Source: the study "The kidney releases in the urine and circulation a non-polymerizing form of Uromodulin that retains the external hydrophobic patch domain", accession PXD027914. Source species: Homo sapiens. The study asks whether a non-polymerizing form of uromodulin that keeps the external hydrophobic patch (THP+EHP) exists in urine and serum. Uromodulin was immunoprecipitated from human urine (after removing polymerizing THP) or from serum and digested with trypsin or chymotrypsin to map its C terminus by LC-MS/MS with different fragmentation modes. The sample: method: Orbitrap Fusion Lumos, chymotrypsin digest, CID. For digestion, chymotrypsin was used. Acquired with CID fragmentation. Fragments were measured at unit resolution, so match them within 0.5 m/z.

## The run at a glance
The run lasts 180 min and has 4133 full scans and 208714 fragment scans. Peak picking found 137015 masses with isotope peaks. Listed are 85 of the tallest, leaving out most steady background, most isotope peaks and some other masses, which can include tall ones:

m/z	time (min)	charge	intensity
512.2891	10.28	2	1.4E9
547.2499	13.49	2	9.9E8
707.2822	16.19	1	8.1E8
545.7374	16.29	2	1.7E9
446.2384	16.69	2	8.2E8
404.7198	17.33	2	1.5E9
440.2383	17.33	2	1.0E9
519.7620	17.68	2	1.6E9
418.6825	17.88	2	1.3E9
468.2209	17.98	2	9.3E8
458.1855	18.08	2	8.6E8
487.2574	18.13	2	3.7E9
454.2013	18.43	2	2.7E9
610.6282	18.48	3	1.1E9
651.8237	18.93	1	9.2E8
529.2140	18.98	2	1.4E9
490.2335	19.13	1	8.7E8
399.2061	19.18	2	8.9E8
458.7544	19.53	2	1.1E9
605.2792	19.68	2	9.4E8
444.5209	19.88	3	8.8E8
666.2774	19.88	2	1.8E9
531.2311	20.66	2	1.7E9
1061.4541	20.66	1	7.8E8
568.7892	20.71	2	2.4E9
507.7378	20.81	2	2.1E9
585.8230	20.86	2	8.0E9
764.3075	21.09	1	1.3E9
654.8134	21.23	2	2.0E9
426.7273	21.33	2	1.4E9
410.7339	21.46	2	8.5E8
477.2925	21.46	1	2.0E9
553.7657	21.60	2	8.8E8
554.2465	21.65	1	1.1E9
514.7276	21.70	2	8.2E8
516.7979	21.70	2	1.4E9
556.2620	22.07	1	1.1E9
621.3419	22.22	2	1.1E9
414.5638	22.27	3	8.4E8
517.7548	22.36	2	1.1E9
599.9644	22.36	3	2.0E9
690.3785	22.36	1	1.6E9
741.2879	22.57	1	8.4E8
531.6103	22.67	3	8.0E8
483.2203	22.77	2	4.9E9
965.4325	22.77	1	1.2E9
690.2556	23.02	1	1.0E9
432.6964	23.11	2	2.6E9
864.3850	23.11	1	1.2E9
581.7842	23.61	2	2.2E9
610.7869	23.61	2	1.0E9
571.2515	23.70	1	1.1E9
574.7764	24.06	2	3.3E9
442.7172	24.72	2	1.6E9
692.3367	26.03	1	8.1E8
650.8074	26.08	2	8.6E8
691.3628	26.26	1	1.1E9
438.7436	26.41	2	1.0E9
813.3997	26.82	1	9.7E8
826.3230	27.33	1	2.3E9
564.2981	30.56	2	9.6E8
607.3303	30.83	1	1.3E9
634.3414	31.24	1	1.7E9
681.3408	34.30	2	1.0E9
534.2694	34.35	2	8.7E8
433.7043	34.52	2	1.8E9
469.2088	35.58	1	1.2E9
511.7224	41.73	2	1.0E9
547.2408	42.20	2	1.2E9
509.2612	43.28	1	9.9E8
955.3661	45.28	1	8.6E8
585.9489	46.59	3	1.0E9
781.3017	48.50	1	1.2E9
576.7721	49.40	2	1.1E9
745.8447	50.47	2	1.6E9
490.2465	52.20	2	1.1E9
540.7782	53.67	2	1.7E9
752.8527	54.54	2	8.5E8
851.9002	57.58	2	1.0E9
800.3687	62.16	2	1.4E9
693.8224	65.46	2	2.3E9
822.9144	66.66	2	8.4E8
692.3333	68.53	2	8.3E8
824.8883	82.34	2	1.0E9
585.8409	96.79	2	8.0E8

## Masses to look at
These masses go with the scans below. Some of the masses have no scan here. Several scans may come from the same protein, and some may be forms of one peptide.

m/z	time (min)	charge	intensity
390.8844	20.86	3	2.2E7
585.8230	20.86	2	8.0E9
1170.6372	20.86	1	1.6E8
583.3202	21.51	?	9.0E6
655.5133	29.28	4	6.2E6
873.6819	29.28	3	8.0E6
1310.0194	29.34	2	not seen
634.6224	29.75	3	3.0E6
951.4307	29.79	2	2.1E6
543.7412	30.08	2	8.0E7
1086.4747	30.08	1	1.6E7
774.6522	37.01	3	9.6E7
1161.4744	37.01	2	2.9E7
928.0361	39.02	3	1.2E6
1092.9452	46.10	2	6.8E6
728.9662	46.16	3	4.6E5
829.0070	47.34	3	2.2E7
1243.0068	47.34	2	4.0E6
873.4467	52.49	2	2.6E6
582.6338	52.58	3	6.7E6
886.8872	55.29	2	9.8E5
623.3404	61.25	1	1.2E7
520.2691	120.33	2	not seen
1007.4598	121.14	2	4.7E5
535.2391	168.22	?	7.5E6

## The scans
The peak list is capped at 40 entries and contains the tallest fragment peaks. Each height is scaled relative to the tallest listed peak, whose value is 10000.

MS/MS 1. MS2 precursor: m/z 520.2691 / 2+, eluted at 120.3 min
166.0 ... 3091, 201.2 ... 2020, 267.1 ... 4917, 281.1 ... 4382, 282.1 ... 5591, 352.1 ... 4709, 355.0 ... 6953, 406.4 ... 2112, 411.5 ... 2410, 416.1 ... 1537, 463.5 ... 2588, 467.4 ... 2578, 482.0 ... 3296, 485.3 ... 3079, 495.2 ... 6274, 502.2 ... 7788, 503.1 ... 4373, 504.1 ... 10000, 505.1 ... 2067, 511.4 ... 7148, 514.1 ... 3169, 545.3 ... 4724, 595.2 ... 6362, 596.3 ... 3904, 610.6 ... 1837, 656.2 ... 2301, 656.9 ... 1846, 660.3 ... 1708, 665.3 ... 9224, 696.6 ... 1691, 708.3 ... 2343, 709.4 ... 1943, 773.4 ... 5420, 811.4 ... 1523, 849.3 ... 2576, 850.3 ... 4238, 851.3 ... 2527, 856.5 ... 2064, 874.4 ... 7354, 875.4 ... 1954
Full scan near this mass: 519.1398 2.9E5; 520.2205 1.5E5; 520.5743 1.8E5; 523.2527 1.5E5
Candidates:
1. SLGSSLDITF [0.99]
Source protein: Mannan-binding lectin serine protease 2 (MASP2, O00187)
Annotation:
166.0: y1
201.2: b2
267.1: y2
495.2: y4
511.4: precursor-H2O(2+)
545.3: b6
660.3: b7
773.4: b8
856.5: b9-H2O
874.4: b9
875.4: b9+i

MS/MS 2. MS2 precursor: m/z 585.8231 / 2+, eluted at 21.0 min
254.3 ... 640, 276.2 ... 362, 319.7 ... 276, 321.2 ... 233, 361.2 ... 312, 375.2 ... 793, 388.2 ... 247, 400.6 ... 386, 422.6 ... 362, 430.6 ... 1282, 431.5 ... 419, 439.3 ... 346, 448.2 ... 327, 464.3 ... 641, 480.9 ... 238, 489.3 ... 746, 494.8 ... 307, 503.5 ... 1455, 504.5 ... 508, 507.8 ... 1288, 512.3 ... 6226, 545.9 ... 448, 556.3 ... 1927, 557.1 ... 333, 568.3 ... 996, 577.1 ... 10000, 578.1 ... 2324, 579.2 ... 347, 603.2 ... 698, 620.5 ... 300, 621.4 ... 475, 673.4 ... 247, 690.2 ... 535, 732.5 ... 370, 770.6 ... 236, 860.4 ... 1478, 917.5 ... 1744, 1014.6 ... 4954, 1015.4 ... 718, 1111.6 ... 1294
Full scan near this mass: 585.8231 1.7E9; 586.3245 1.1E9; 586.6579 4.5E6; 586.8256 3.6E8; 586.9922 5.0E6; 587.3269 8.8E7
Candidates:
1. RPPLREQQF [0.99]
Annotation:
254.3: b2
276.2: y2-H2O
464.3: b4
503.5: b8(2+)
507.8: y8(2+)
577.1: precursor-H2O(2+)
620.5: b5
732.5: b6-NH3
860.4: b7-NH3
917.5: y7
1014.6: y8

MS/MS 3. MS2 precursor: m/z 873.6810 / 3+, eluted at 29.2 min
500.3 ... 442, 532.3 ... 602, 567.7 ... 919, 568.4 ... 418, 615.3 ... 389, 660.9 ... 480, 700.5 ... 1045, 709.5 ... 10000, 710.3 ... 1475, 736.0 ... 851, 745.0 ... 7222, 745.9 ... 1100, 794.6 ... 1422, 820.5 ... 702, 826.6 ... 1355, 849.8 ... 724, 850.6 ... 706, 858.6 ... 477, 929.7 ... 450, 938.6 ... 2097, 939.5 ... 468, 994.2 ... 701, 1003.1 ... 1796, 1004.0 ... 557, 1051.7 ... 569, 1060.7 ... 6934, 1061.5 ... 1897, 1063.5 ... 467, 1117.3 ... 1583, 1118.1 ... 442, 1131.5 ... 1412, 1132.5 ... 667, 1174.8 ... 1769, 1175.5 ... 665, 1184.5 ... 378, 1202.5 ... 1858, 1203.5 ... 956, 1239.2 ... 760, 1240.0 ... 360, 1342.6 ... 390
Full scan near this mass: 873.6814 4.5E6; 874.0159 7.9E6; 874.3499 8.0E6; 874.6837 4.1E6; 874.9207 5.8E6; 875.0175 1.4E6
Candidates:
1. AAEDIDEC[Carbamidomethyl]QVAPGEAPTC[Carbamidomethyl]DHHC[Carbamidomethyl]H [0.99]
Source protein: Mannan-binding lectin serine protease 2 (MASP2, O00187)
Annotation:
500.3: b5
532.3: y8(2+)
567.7: y9(2+)
615.3: b6
660.9: y11(2+)
700.5: y12-H2O(2+)
709.5: y12(2+)
736.0: y13-H2O(2+)
745.0: y13(2+)
794.6: y14(2+)
826.6: y21(3+)
858.6: y15(2+)
938.6: y16(2+)
1003.1: y17(2+)
1060.7: y18(2+)
1063.5: y8
1117.3: y19(2+)
1131.5: b10
1132.5: b10+i
1174.8: y20(2+)
1184.5: b11-H2O
1202.5: b11
1203.5: b11+i
1239.2: y21(2+)

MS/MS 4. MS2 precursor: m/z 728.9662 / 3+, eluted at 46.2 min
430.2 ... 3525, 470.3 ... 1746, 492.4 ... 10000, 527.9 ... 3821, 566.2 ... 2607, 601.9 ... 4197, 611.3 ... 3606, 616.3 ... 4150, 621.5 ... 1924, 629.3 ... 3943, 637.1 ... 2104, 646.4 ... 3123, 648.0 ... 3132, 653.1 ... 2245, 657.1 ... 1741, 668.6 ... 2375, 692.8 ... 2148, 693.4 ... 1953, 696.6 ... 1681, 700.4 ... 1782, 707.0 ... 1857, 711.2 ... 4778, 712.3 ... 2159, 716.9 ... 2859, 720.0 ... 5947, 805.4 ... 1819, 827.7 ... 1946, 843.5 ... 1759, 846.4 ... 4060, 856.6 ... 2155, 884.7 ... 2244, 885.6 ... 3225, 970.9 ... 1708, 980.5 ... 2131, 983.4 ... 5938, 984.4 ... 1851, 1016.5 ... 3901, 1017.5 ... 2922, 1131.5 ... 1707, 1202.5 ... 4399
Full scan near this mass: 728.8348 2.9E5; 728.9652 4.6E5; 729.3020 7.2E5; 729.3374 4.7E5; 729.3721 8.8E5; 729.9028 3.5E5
Relative to scan 3, this peptide measures about 434.14 Da lighter. The peaks in common include that scan's b10 and b11. Shifted by that mass, divided by the ion's charge: that scan's y8 to 629.3 (y5 here), y12(2+) to 492.4 (y9(2+) here), y13(2+) to 527.9 (y10(2+) here), y18(2+) to 843.5 (y15(2+) here).
Candidates:
1. AAEDIDEC[Carbamidomethyl]QVAPGEAPTC[Carbamidomethyl]DH [0.90]
Source protein: Mannan-binding lectin serine protease 2 (MASP2, O00187)
Annotation:
492.4: y9(2+)
527.9: y10(2+)
566.2: b10(2+)
601.9: b11(2+)
629.3: y5
700.4: y6
827.7: b16(2+)
843.5: y15(2+)
983.4: y9
984.4: y9+i
1131.5: b10
1202.5: b11

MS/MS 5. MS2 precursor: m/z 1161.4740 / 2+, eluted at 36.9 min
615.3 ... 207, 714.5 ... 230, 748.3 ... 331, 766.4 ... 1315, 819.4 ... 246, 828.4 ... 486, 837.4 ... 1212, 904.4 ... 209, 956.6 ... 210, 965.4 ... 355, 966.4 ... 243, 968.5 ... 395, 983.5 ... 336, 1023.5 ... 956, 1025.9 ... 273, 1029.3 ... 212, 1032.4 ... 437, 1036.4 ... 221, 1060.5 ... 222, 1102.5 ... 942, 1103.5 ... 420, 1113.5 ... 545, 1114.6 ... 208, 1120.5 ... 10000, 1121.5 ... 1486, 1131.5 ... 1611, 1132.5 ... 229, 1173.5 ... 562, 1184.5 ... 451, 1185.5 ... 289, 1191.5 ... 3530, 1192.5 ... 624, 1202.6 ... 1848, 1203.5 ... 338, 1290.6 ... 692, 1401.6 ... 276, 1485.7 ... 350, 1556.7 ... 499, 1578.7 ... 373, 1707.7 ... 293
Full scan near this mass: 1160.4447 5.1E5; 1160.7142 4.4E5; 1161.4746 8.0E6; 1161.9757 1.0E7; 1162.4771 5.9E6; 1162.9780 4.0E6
Relative to scan 4, the neutral mass is about 137.06 Da heavier. The peaks in common include that scan's b10 and b11. Shifted by that mass: scan 4's y5 to 766.4 (y6 here), y6 to 837.4 (y7 here), y9 to 1120.5 (y10 here).
Candidates:
1. AAEDIDEC[Carbamidomethyl]QVAPGEAPTC[Carbamidomethyl]DHH [0.99]
Source protein: Mannan-binding lectin serine protease 2 (MASP2, O00187)
Annotation:
615.3: b6
748.3: y6-H2O
766.4: y6
819.4: y7-H2O
837.4: y7
904.4: b8
966.4: y8
968.5: y17(2+)
1023.5: y9
1025.9: y18(2+)
1032.4: b9
1102.5: y10-H2O
1113.5: b10-H2O
1120.5: y10
1121.5: y10+i
1131.5: b10
1132.5: b10+i
1173.5: y11-H2O
1184.5: b11-H2O
1191.5: y11
1192.5: y11+i
1202.6: b11
1203.5: b11+i
1290.6: y12
1401.6: y13-NH3
1485.7: b14
1556.7: b15
1578.7: y14
1707.7: y15

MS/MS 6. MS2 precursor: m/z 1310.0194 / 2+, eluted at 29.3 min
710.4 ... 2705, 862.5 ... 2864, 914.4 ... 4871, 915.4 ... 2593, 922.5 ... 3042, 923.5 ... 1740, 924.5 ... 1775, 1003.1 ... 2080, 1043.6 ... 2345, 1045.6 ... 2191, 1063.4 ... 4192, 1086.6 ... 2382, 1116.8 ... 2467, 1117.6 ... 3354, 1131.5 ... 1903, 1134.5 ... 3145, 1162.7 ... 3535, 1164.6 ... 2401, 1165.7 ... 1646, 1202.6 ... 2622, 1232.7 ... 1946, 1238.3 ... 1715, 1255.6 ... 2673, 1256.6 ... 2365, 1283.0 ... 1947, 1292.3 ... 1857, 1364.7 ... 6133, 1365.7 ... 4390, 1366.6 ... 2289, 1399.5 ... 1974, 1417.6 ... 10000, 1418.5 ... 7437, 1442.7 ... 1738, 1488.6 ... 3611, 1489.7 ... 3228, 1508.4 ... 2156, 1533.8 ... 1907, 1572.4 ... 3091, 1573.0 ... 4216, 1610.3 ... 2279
Same neutral mass as scan 3, in a different charge state and at about the same time. Shared peaks include scan 3's b10, b11, y8 and y17(2+).
Candidates:
1. AAEDIDEC[Carbamidomethyl]QVAPGEAPTC[Carbamidomethyl]DHHC[Carbamidomethyl]H [0.90]
Source protein: Mannan-binding lectin serine protease 2 (MASP2, O00187)
Annotation:
1003.1: y17(2+)
1063.4: y8
1131.5: b10
1134.5: y9
1202.6: b11
1232.7: b22(2+)
1399.5: y12-H2O
1417.6: y12
1418.5: y12+i
1488.6: y13
1489.7: y13+i

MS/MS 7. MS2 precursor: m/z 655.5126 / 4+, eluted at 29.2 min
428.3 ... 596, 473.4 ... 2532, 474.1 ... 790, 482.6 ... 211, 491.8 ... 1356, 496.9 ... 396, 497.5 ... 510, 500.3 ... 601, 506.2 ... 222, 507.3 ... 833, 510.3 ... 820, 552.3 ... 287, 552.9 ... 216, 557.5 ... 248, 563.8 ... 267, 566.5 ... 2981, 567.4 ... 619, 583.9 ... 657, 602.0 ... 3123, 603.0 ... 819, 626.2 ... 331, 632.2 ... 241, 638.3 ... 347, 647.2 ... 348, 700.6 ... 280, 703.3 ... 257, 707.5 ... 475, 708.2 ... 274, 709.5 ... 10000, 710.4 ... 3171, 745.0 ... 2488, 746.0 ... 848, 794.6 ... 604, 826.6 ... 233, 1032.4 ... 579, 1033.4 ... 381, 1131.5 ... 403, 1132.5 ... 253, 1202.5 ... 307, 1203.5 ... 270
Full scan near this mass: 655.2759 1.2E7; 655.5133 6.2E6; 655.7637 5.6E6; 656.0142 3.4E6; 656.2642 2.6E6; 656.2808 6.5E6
Same neutral mass as scan 3, at another charge and at about the same time. Recurring here: that scan's b5, b10, b11, y12(2+), y13(2+) and y14(2+).
Candidates:
1. AAEDIDEC[Carbamidomethyl]QVAPGEAPTC[Carbamidomethyl]DHHC[Carbamidomethyl]H [0.90]
Source protein: Mannan-binding lectin serine protease 2 (MASP2, O00187)
Annotation:
473.4: y12(3+)
500.3: b5
566.5: b10(2+)
602.0: b11(2+)
709.5: y12(2+)
745.0: y13(2+)
794.6: y14(2+)
1032.4: b9
1033.4: b9+i
1131.5: b10
1132.5: b10+i
1202.5: b11
1203.5: b11+i

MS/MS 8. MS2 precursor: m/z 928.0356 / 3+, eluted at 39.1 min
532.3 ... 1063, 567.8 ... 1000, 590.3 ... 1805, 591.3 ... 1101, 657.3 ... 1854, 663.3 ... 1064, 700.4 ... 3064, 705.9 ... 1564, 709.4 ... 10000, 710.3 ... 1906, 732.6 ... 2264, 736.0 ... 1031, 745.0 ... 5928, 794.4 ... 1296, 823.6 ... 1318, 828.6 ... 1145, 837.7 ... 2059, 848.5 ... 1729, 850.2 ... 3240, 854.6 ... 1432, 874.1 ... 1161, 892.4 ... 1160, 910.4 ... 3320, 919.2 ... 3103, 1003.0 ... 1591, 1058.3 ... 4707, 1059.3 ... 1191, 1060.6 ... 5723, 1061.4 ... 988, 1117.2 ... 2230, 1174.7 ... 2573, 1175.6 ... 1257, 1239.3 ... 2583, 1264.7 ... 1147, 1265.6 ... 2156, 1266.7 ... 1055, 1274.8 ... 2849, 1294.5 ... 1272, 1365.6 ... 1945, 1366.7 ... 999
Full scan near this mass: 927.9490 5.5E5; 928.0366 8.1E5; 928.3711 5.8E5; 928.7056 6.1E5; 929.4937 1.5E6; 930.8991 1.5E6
Against scan 6, the neutral mass is about 163.06 Da heavier. Recurring here: scan 6's y17(2+). Shifted by that mass: scan 6's b10 to 1294.5 (b11 here), b11 to 1365.6 (b12 here).
Candidates:
1. YAAEDIDEC[Carbamidomethyl]QVAPGEAPTC[Carbamidomethyl]DHHC[Carbamidomethyl]H [0.99]
Source protein: Mannan-binding lectin serine protease 2 (MASP2, O00187)
Annotation:
532.3: b5-H2O or y8(2+)
567.8: y9(2+)
590.3: y4
663.3: b6
700.4: y12-H2O(2+)
709.4: y12(2+)
736.0: y13-H2O(2+)
745.0: y13(2+)
794.4: y14(2+)
850.2: y22(3+)
1003.0: y17(2+)
1060.6: y18(2+)
1117.2: y19(2+)
1174.7: y20(2+)
1239.3: y21(2+)
1265.6: y22-H2O(2+)
1274.8: y22(2+)
1294.5: b11
1365.6: b12
1366.7: b12+i

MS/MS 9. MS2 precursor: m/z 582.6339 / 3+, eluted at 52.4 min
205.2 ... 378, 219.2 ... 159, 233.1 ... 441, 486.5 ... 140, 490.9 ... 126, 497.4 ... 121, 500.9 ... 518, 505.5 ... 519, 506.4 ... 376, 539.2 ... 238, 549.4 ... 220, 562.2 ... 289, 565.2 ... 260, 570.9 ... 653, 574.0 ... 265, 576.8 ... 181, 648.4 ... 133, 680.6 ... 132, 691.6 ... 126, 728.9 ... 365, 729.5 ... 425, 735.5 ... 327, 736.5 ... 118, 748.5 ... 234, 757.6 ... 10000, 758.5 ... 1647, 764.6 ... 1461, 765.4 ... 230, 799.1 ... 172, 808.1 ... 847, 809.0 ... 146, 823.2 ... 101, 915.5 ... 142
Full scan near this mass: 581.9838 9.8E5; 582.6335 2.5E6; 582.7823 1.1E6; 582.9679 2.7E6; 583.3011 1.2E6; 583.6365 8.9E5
Candidates:
1. TMGPPREELSSRSVSL [0.99]
Annotation:
205.2: a2
233.1: b2
505.5: y14(3+)
728.9: y13(2+)
735.5: y7
736.5: y7+i
748.5: y14-H2O(2+)
757.6: y14(2+)
764.6: b14(2+)
808.1: b15(2+)

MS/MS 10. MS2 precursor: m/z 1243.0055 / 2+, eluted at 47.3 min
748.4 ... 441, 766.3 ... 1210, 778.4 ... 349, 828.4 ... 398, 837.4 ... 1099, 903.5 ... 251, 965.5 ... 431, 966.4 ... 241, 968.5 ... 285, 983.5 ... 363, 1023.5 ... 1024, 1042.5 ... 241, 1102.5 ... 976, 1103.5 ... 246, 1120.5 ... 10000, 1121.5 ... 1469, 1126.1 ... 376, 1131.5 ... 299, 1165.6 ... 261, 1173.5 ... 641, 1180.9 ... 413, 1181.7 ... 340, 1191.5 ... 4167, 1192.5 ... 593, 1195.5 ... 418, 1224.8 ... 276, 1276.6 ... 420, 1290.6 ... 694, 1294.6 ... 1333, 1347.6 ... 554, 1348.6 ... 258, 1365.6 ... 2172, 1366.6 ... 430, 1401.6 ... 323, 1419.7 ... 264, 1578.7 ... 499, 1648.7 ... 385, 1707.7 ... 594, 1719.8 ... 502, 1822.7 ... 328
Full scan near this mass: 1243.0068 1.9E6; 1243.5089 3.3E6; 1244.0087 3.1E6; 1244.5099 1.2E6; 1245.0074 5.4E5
Compared with scan 5, this peptide measures about 163.06 Da heavier. Recurring here: scan 5's y8, y9, y10, y11, y12, y14, y15 and y17(2+). Shifted by that mass: that scan's b6 to 778.4 (b7 here), b9 to 1195.5 (b10 here), b10 to 1294.6 (b11 here), b11 to 1365.6 (b12 here), b14 to 1648.7 (b15 here).
Candidates:
1. YAAEDIDEC[Carbamidomethyl]QVAPGEAPTC[Carbamidomethyl]DHH [0.99]
Source protein: Mannan-binding lectin serine protease 2 (MASP2, O00187)
Annotation:
748.4: y6-H2O
766.3: y6
778.4: b7
837.4: y7
966.4: y8
968.5: y17(2+)
1023.5: y9
1102.5: y10-H2O
1103.5: y10-H2O+i
1120.5: y10
1121.5: y10+i
1126.1: y20(2+)
1173.5: y11-H2O
1191.5: y11
1192.5: y11+i
1195.5: b10
1276.6: b11-H2O
1290.6: y12
1294.6: b11
1347.6: b12-H2O
1365.6: b12
1366.6: b12+i
1401.6: y13-NH3
1578.7: y14
1648.7: b15
1707.7: y15
1719.8: b16
1822.7: y16

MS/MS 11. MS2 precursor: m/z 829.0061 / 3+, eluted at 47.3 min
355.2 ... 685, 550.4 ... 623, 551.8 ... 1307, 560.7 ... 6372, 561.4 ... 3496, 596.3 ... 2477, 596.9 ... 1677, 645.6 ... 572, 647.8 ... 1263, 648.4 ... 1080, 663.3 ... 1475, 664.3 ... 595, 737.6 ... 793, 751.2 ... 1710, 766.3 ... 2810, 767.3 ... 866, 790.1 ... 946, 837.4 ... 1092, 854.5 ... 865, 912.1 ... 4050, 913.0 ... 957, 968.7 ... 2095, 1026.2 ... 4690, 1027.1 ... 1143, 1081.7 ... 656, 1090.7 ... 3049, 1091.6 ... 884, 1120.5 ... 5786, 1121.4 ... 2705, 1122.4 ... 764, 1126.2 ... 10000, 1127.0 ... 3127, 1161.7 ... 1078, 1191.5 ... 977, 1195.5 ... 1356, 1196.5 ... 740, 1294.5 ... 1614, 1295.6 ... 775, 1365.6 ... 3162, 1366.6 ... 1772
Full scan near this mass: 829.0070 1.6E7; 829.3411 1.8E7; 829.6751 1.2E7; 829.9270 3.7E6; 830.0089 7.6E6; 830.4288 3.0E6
Same neutral mass as scan 10, in a different charge state and at about the same time. Recurring here: that scan's b11, b12, y6, y7, y10, y11, y17(2+) and y20(2+).
Candidates:
1. YAAEDIDEC[Carbamidomethyl]QVAPGEAPTC[Carbamidomethyl]DHH [0.99]
Source protein: Mannan-binding lectin serine protease 2 (MASP2, O00187)
Annotation:
550.4: b5
560.7: y10(2+)
596.3: y11(2+)
647.8: b11(2+)
663.3: b6
664.3: b6+i
751.2: y20(3+) or b14-H2O(2+)
766.3: y6
767.3: y6+i
790.1: y14(2+)
837.4: y7
854.5: y15(2+)
912.1: y16(2+)
968.7: y17(2+)
1026.2: y18(2+)
1090.7: y19(2+)
1120.5: y10
1121.4: y10+i
1126.2: y20(2+)
1161.7: y21(2+)
1191.5: y11
1195.5: b10
1196.5: b10+i
1294.5: b11
1295.6: b11+i
1365.6: b12
1366.6: b12+i

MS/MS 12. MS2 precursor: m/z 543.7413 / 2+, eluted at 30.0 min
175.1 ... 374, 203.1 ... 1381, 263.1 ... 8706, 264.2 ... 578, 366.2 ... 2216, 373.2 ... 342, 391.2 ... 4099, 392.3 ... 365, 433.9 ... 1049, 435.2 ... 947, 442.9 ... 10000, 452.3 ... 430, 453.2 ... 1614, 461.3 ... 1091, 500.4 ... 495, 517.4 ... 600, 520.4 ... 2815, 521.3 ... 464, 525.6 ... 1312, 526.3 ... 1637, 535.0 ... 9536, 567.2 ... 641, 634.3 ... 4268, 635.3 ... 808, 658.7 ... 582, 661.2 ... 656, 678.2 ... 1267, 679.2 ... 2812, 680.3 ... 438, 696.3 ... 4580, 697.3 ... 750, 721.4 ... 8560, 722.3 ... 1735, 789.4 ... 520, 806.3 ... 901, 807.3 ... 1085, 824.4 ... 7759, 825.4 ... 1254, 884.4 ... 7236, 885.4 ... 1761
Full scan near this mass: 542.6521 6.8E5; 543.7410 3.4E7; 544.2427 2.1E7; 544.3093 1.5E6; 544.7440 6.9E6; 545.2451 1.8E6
Candidates:
1. SDYSNEKPF [0.99]
Source protein: Mannan-binding lectin serine protease 2 (MASP2, O00187)
Annotation:
175.1: a2
203.1: b2
263.1: y2
366.2: b3
373.2: y3-H2O
391.2: y3
392.3: y3+i
433.9: y7-H2O(2+)
435.2: b4-H2O
442.9: y7(2+)
453.2: b4
461.3: b8(2+)
500.4: y8(2+)
520.4: y4
521.3: y4+i
535.0: precursor-H2O(2+)
567.2: b5
634.3: y5
635.3: y5+i
678.2: b6-H2O
679.2: b6-NH3
680.3: b6-NH3+i
696.3: b6
697.3: b6+i
721.4: y6
722.3: y6+i
806.3: b7-H2O
807.3: b7-NH3
824.4: b7
825.4: b7+i
884.4: y7
885.4: y7+i

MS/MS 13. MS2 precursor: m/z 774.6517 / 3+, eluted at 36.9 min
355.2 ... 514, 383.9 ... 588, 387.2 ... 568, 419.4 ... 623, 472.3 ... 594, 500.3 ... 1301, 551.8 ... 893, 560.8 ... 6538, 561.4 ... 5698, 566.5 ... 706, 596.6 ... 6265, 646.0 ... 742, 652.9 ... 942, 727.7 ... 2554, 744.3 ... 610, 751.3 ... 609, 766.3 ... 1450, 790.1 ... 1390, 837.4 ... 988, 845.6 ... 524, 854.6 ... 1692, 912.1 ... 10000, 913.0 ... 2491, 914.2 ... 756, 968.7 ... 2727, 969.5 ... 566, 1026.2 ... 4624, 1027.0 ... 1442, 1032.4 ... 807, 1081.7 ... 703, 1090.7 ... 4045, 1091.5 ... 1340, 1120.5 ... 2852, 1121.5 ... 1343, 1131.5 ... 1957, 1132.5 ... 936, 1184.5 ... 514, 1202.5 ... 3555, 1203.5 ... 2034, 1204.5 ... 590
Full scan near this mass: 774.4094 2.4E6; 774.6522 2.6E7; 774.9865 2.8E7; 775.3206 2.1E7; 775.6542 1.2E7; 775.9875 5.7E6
The same neutral mass as scan 5, at another charge and at about the same time. Shared peaks include scan 5's b9, b10, b11, y6, y7, y10, y17(2+) and y18(2+).
Candidates:
1. AAEDIDEC[Carbamidomethyl]QVAPGEAPTC[Carbamidomethyl]DHH [0.99]
Source protein: Mannan-binding lectin serine protease 2 (MASP2, O00187)
Annotation:
383.9: y6(2+)
387.2: b4
419.4: y7(2+)
472.3: a5
500.3: b5
551.8: y10-H2O(2+)
560.8: y10(2+)
566.5: b10(2+)
596.6: y11(2+)
727.7: y19(3+)
744.3: b7
751.3: y20(3+)
766.3: y6
790.1: y14(2+)
837.4: y7
845.6: y15-H2O(2+)
854.6: y15(2+)
912.1: y16(2+)
968.7: y17(2+)
1026.2: y18(2+)
1032.4: b9
1090.7: y19(2+)
1120.5: y10
1121.5: y10+i
1131.5: b10
1132.5: b10+i
1184.5: b11-H2O
1202.5: b11
1203.5: b11+i

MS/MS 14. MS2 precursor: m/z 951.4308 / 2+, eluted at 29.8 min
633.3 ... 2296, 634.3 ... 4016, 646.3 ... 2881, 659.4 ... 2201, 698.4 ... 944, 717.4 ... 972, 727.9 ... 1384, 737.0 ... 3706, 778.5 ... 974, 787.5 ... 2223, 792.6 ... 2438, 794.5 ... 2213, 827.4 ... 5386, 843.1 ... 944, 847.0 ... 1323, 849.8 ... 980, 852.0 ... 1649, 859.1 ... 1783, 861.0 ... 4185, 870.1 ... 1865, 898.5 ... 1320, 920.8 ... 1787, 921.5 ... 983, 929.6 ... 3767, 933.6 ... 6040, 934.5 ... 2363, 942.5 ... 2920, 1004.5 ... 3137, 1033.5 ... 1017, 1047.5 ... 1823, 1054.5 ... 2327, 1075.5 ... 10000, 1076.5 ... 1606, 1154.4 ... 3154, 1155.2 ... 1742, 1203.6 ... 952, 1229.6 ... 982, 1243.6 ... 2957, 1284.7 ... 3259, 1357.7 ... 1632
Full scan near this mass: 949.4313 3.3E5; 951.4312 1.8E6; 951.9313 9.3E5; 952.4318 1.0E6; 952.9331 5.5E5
Candidates:
1. GQESTDTERAPGKDTFY [0.99]
Source protein: Mannan-binding lectin serine protease 2 (MASP2, O00187)
Annotation:
737.0: b14(2+)
787.5: b15(2+)
794.5: y14(2+)
827.4: y7
859.1: y15(2+)
861.0: b16(2+)
898.5: y8
942.5: precursor-H2O(2+)
1004.5: b9
1047.5: a10
1054.5: y9
1075.5: b10
1076.5: b10+i
1229.6: b12
1284.7: y11
1357.7: b13

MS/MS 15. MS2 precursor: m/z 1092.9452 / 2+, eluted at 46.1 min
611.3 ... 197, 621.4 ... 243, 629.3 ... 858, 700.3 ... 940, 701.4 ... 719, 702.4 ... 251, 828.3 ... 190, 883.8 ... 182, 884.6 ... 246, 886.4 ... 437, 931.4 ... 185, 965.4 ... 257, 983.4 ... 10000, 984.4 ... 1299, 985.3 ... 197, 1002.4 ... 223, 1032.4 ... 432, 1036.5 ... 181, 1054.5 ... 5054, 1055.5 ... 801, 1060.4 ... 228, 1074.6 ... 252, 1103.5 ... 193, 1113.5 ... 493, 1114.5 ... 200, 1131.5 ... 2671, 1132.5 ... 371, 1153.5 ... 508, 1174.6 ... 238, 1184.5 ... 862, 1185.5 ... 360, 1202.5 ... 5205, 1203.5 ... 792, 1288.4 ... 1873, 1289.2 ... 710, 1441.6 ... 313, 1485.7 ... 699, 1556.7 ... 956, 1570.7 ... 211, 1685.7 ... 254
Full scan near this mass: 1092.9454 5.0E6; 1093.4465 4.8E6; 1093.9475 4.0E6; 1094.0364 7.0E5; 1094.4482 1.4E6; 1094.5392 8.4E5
The same neutral mass as scan 4, in a different charge state and at about the same time. The peaks in common include that scan's b10, b11, y5, y6 and y9.
Candidates:
1. AAEDIDEC[Carbamidomethyl]QVAPGEAPTC[Carbamidomethyl]DH [0.90]
Source protein: Mannan-binding lectin serine protease 2 (MASP2, O00187)
Annotation:
611.3: y5-H2O
629.3: y5
700.3: y6
965.4: y9-H2O
983.4: y9
984.4: y9+i
1032.4: b9
1036.5: y10-H2O
1054.5: y10
1055.5: y10+i
1113.5: b10-H2O
1131.5: b10
1132.5: b10+i
1153.5: y11
1174.6: a11
1184.5: b11-H2O
1202.5: b11
1203.5: b11+i
1441.6: y13
1485.7: b14
1556.7: b15
1570.7: y14
1685.7: y15

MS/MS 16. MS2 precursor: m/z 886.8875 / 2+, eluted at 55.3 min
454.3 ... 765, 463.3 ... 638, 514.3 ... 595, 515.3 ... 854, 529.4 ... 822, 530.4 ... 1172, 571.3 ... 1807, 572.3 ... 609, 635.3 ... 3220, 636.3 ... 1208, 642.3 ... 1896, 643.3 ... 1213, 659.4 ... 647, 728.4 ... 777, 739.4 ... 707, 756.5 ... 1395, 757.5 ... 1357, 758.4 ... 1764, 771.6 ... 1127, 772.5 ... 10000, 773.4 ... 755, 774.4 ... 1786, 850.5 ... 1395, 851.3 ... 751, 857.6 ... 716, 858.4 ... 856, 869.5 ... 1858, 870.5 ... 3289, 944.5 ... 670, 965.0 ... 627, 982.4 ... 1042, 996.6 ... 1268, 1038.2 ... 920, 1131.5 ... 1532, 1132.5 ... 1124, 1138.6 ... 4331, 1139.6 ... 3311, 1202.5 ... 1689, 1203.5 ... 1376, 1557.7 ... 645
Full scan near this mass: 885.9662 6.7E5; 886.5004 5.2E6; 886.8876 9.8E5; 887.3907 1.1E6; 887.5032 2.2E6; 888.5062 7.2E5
Relative to scan 15, this peptide measures about 412.12 Da lighter. The peaks in common include that scan's b10 and b11. Moved by the same mass: that scan's y9 to 571.3 (y6 here), y10 to 642.3 (y7 here).
Candidates:
1. AAEDIDEC[Carbamidomethyl]QVAPGEAPT [0.60]
2. another sequence or form [0.40]
Source protein: Mannan-binding lectin serine protease 2 (MASP2, O00187), if the peptide is right
Annotation:
571.3: y6
572.3: y6+i
642.3: y7
869.5: y9
1131.5: b10
1132.5: b10+i
1202.5: b11
1203.5: b11+i

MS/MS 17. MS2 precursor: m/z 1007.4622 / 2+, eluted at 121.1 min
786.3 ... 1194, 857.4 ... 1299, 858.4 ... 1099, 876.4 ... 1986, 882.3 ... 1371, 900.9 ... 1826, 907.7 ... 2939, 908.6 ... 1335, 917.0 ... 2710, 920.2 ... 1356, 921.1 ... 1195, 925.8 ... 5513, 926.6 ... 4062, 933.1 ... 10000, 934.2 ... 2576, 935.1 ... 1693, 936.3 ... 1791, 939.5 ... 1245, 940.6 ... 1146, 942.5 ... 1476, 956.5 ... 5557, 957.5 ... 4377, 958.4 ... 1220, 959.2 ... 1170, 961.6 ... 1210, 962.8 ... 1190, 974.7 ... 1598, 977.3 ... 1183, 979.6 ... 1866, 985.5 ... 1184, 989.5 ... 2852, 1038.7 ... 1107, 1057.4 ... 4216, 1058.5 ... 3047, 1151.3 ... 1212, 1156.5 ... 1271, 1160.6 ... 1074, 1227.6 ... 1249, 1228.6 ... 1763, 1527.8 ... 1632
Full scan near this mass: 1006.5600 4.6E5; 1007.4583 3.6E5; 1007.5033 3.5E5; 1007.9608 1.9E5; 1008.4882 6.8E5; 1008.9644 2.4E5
Candidates:
1. LSQEEAQAVDQELFNEY isolated at M+1 [0.90]
Source protein: NAD(P)H-hydrate epimerase (NAXE, Q8NCW5)
Annotation:
786.3: b7
857.4: b8
939.5: b9-NH3
942.5: y7
956.5: b9
1057.4: y8
1058.5: y8+i
1156.5: y9
1227.6: y10

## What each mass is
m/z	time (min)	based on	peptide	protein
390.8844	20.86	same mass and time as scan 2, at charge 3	RPPLREQQF	-
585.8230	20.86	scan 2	RPPLREQQF	-
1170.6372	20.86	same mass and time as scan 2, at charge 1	RPPLREQQF	-
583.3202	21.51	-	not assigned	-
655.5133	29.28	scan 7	AAEDIDEC[Carbamidomethyl]QVAPGEAPTC[Carbamidomethyl]DHHC[Carbamidomethyl]H	MASP2
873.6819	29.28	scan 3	AAEDIDEC[Carbamidomethyl]QVAPGEAPTC[Carbamidomethyl]DHHC[Carbamidomethyl]H	MASP2
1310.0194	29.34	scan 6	AAEDIDEC[Carbamidomethyl]QVAPGEAPTC[Carbamidomethyl]DHHC[Carbamidomethyl]H	MASP2
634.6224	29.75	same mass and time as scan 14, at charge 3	GQESTDTERAPGKDTFY	MASP2
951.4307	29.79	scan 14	GQESTDTERAPGKDTFY	MASP2
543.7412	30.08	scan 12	SDYSNEKPF	MASP2
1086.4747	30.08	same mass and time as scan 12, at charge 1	SDYSNEKPF	MASP2
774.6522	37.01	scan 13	AAEDIDEC[Carbamidomethyl]QVAPGEAPTC[Carbamidomethyl]DHH	MASP2
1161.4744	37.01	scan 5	AAEDIDEC[Carbamidomethyl]QVAPGEAPTC[Carbamidomethyl]DHH	MASP2
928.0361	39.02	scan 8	YAAEDIDEC[Carbamidomethyl]QVAPGEAPTC[Carbamidomethyl]DHHC[Carbamidomethyl]H	MASP2
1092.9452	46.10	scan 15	AAEDIDEC[Carbamidomethyl]QVAPGEAPTC[Carbamidomethyl]DH	MASP2
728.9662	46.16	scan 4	AAEDIDEC[Carbamidomethyl]QVAPGEAPTC[Carbamidomethyl]DH	MASP2
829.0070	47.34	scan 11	YAAEDIDEC[Carbamidomethyl]QVAPGEAPTC[Carbamidomethyl]DHH	MASP2
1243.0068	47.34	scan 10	YAAEDIDEC[Carbamidomethyl]QVAPGEAPTC[Carbamidomethyl]DHH	MASP2
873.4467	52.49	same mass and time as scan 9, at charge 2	TMGPPREELSSRSVSL	-
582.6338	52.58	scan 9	TMGPPREELSSRSVSL	-
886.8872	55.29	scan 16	AAEDIDEC[Carbamidomethyl]QVAPGEAPT (uncertain)	MASP2, if the peptide is right
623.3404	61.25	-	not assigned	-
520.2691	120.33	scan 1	SLGSSLDITF	MASP2
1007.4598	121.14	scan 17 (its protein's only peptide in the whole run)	LSQEEAQAVDQELFNEY isolated at M+1	NAXE (rests on one peptide)
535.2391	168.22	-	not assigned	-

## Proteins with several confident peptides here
- Scans 1, 3, 4, 5, 6, 7, 8, 10, 11, 12, 13, 14 and 15: 8 peptides of Mannan-binding lectin serine protease 2 (MASP2, O00187). These scans cover residues 91-117, 119-127 and 134-157 of its 686 residues. Scan 16 may belong here too.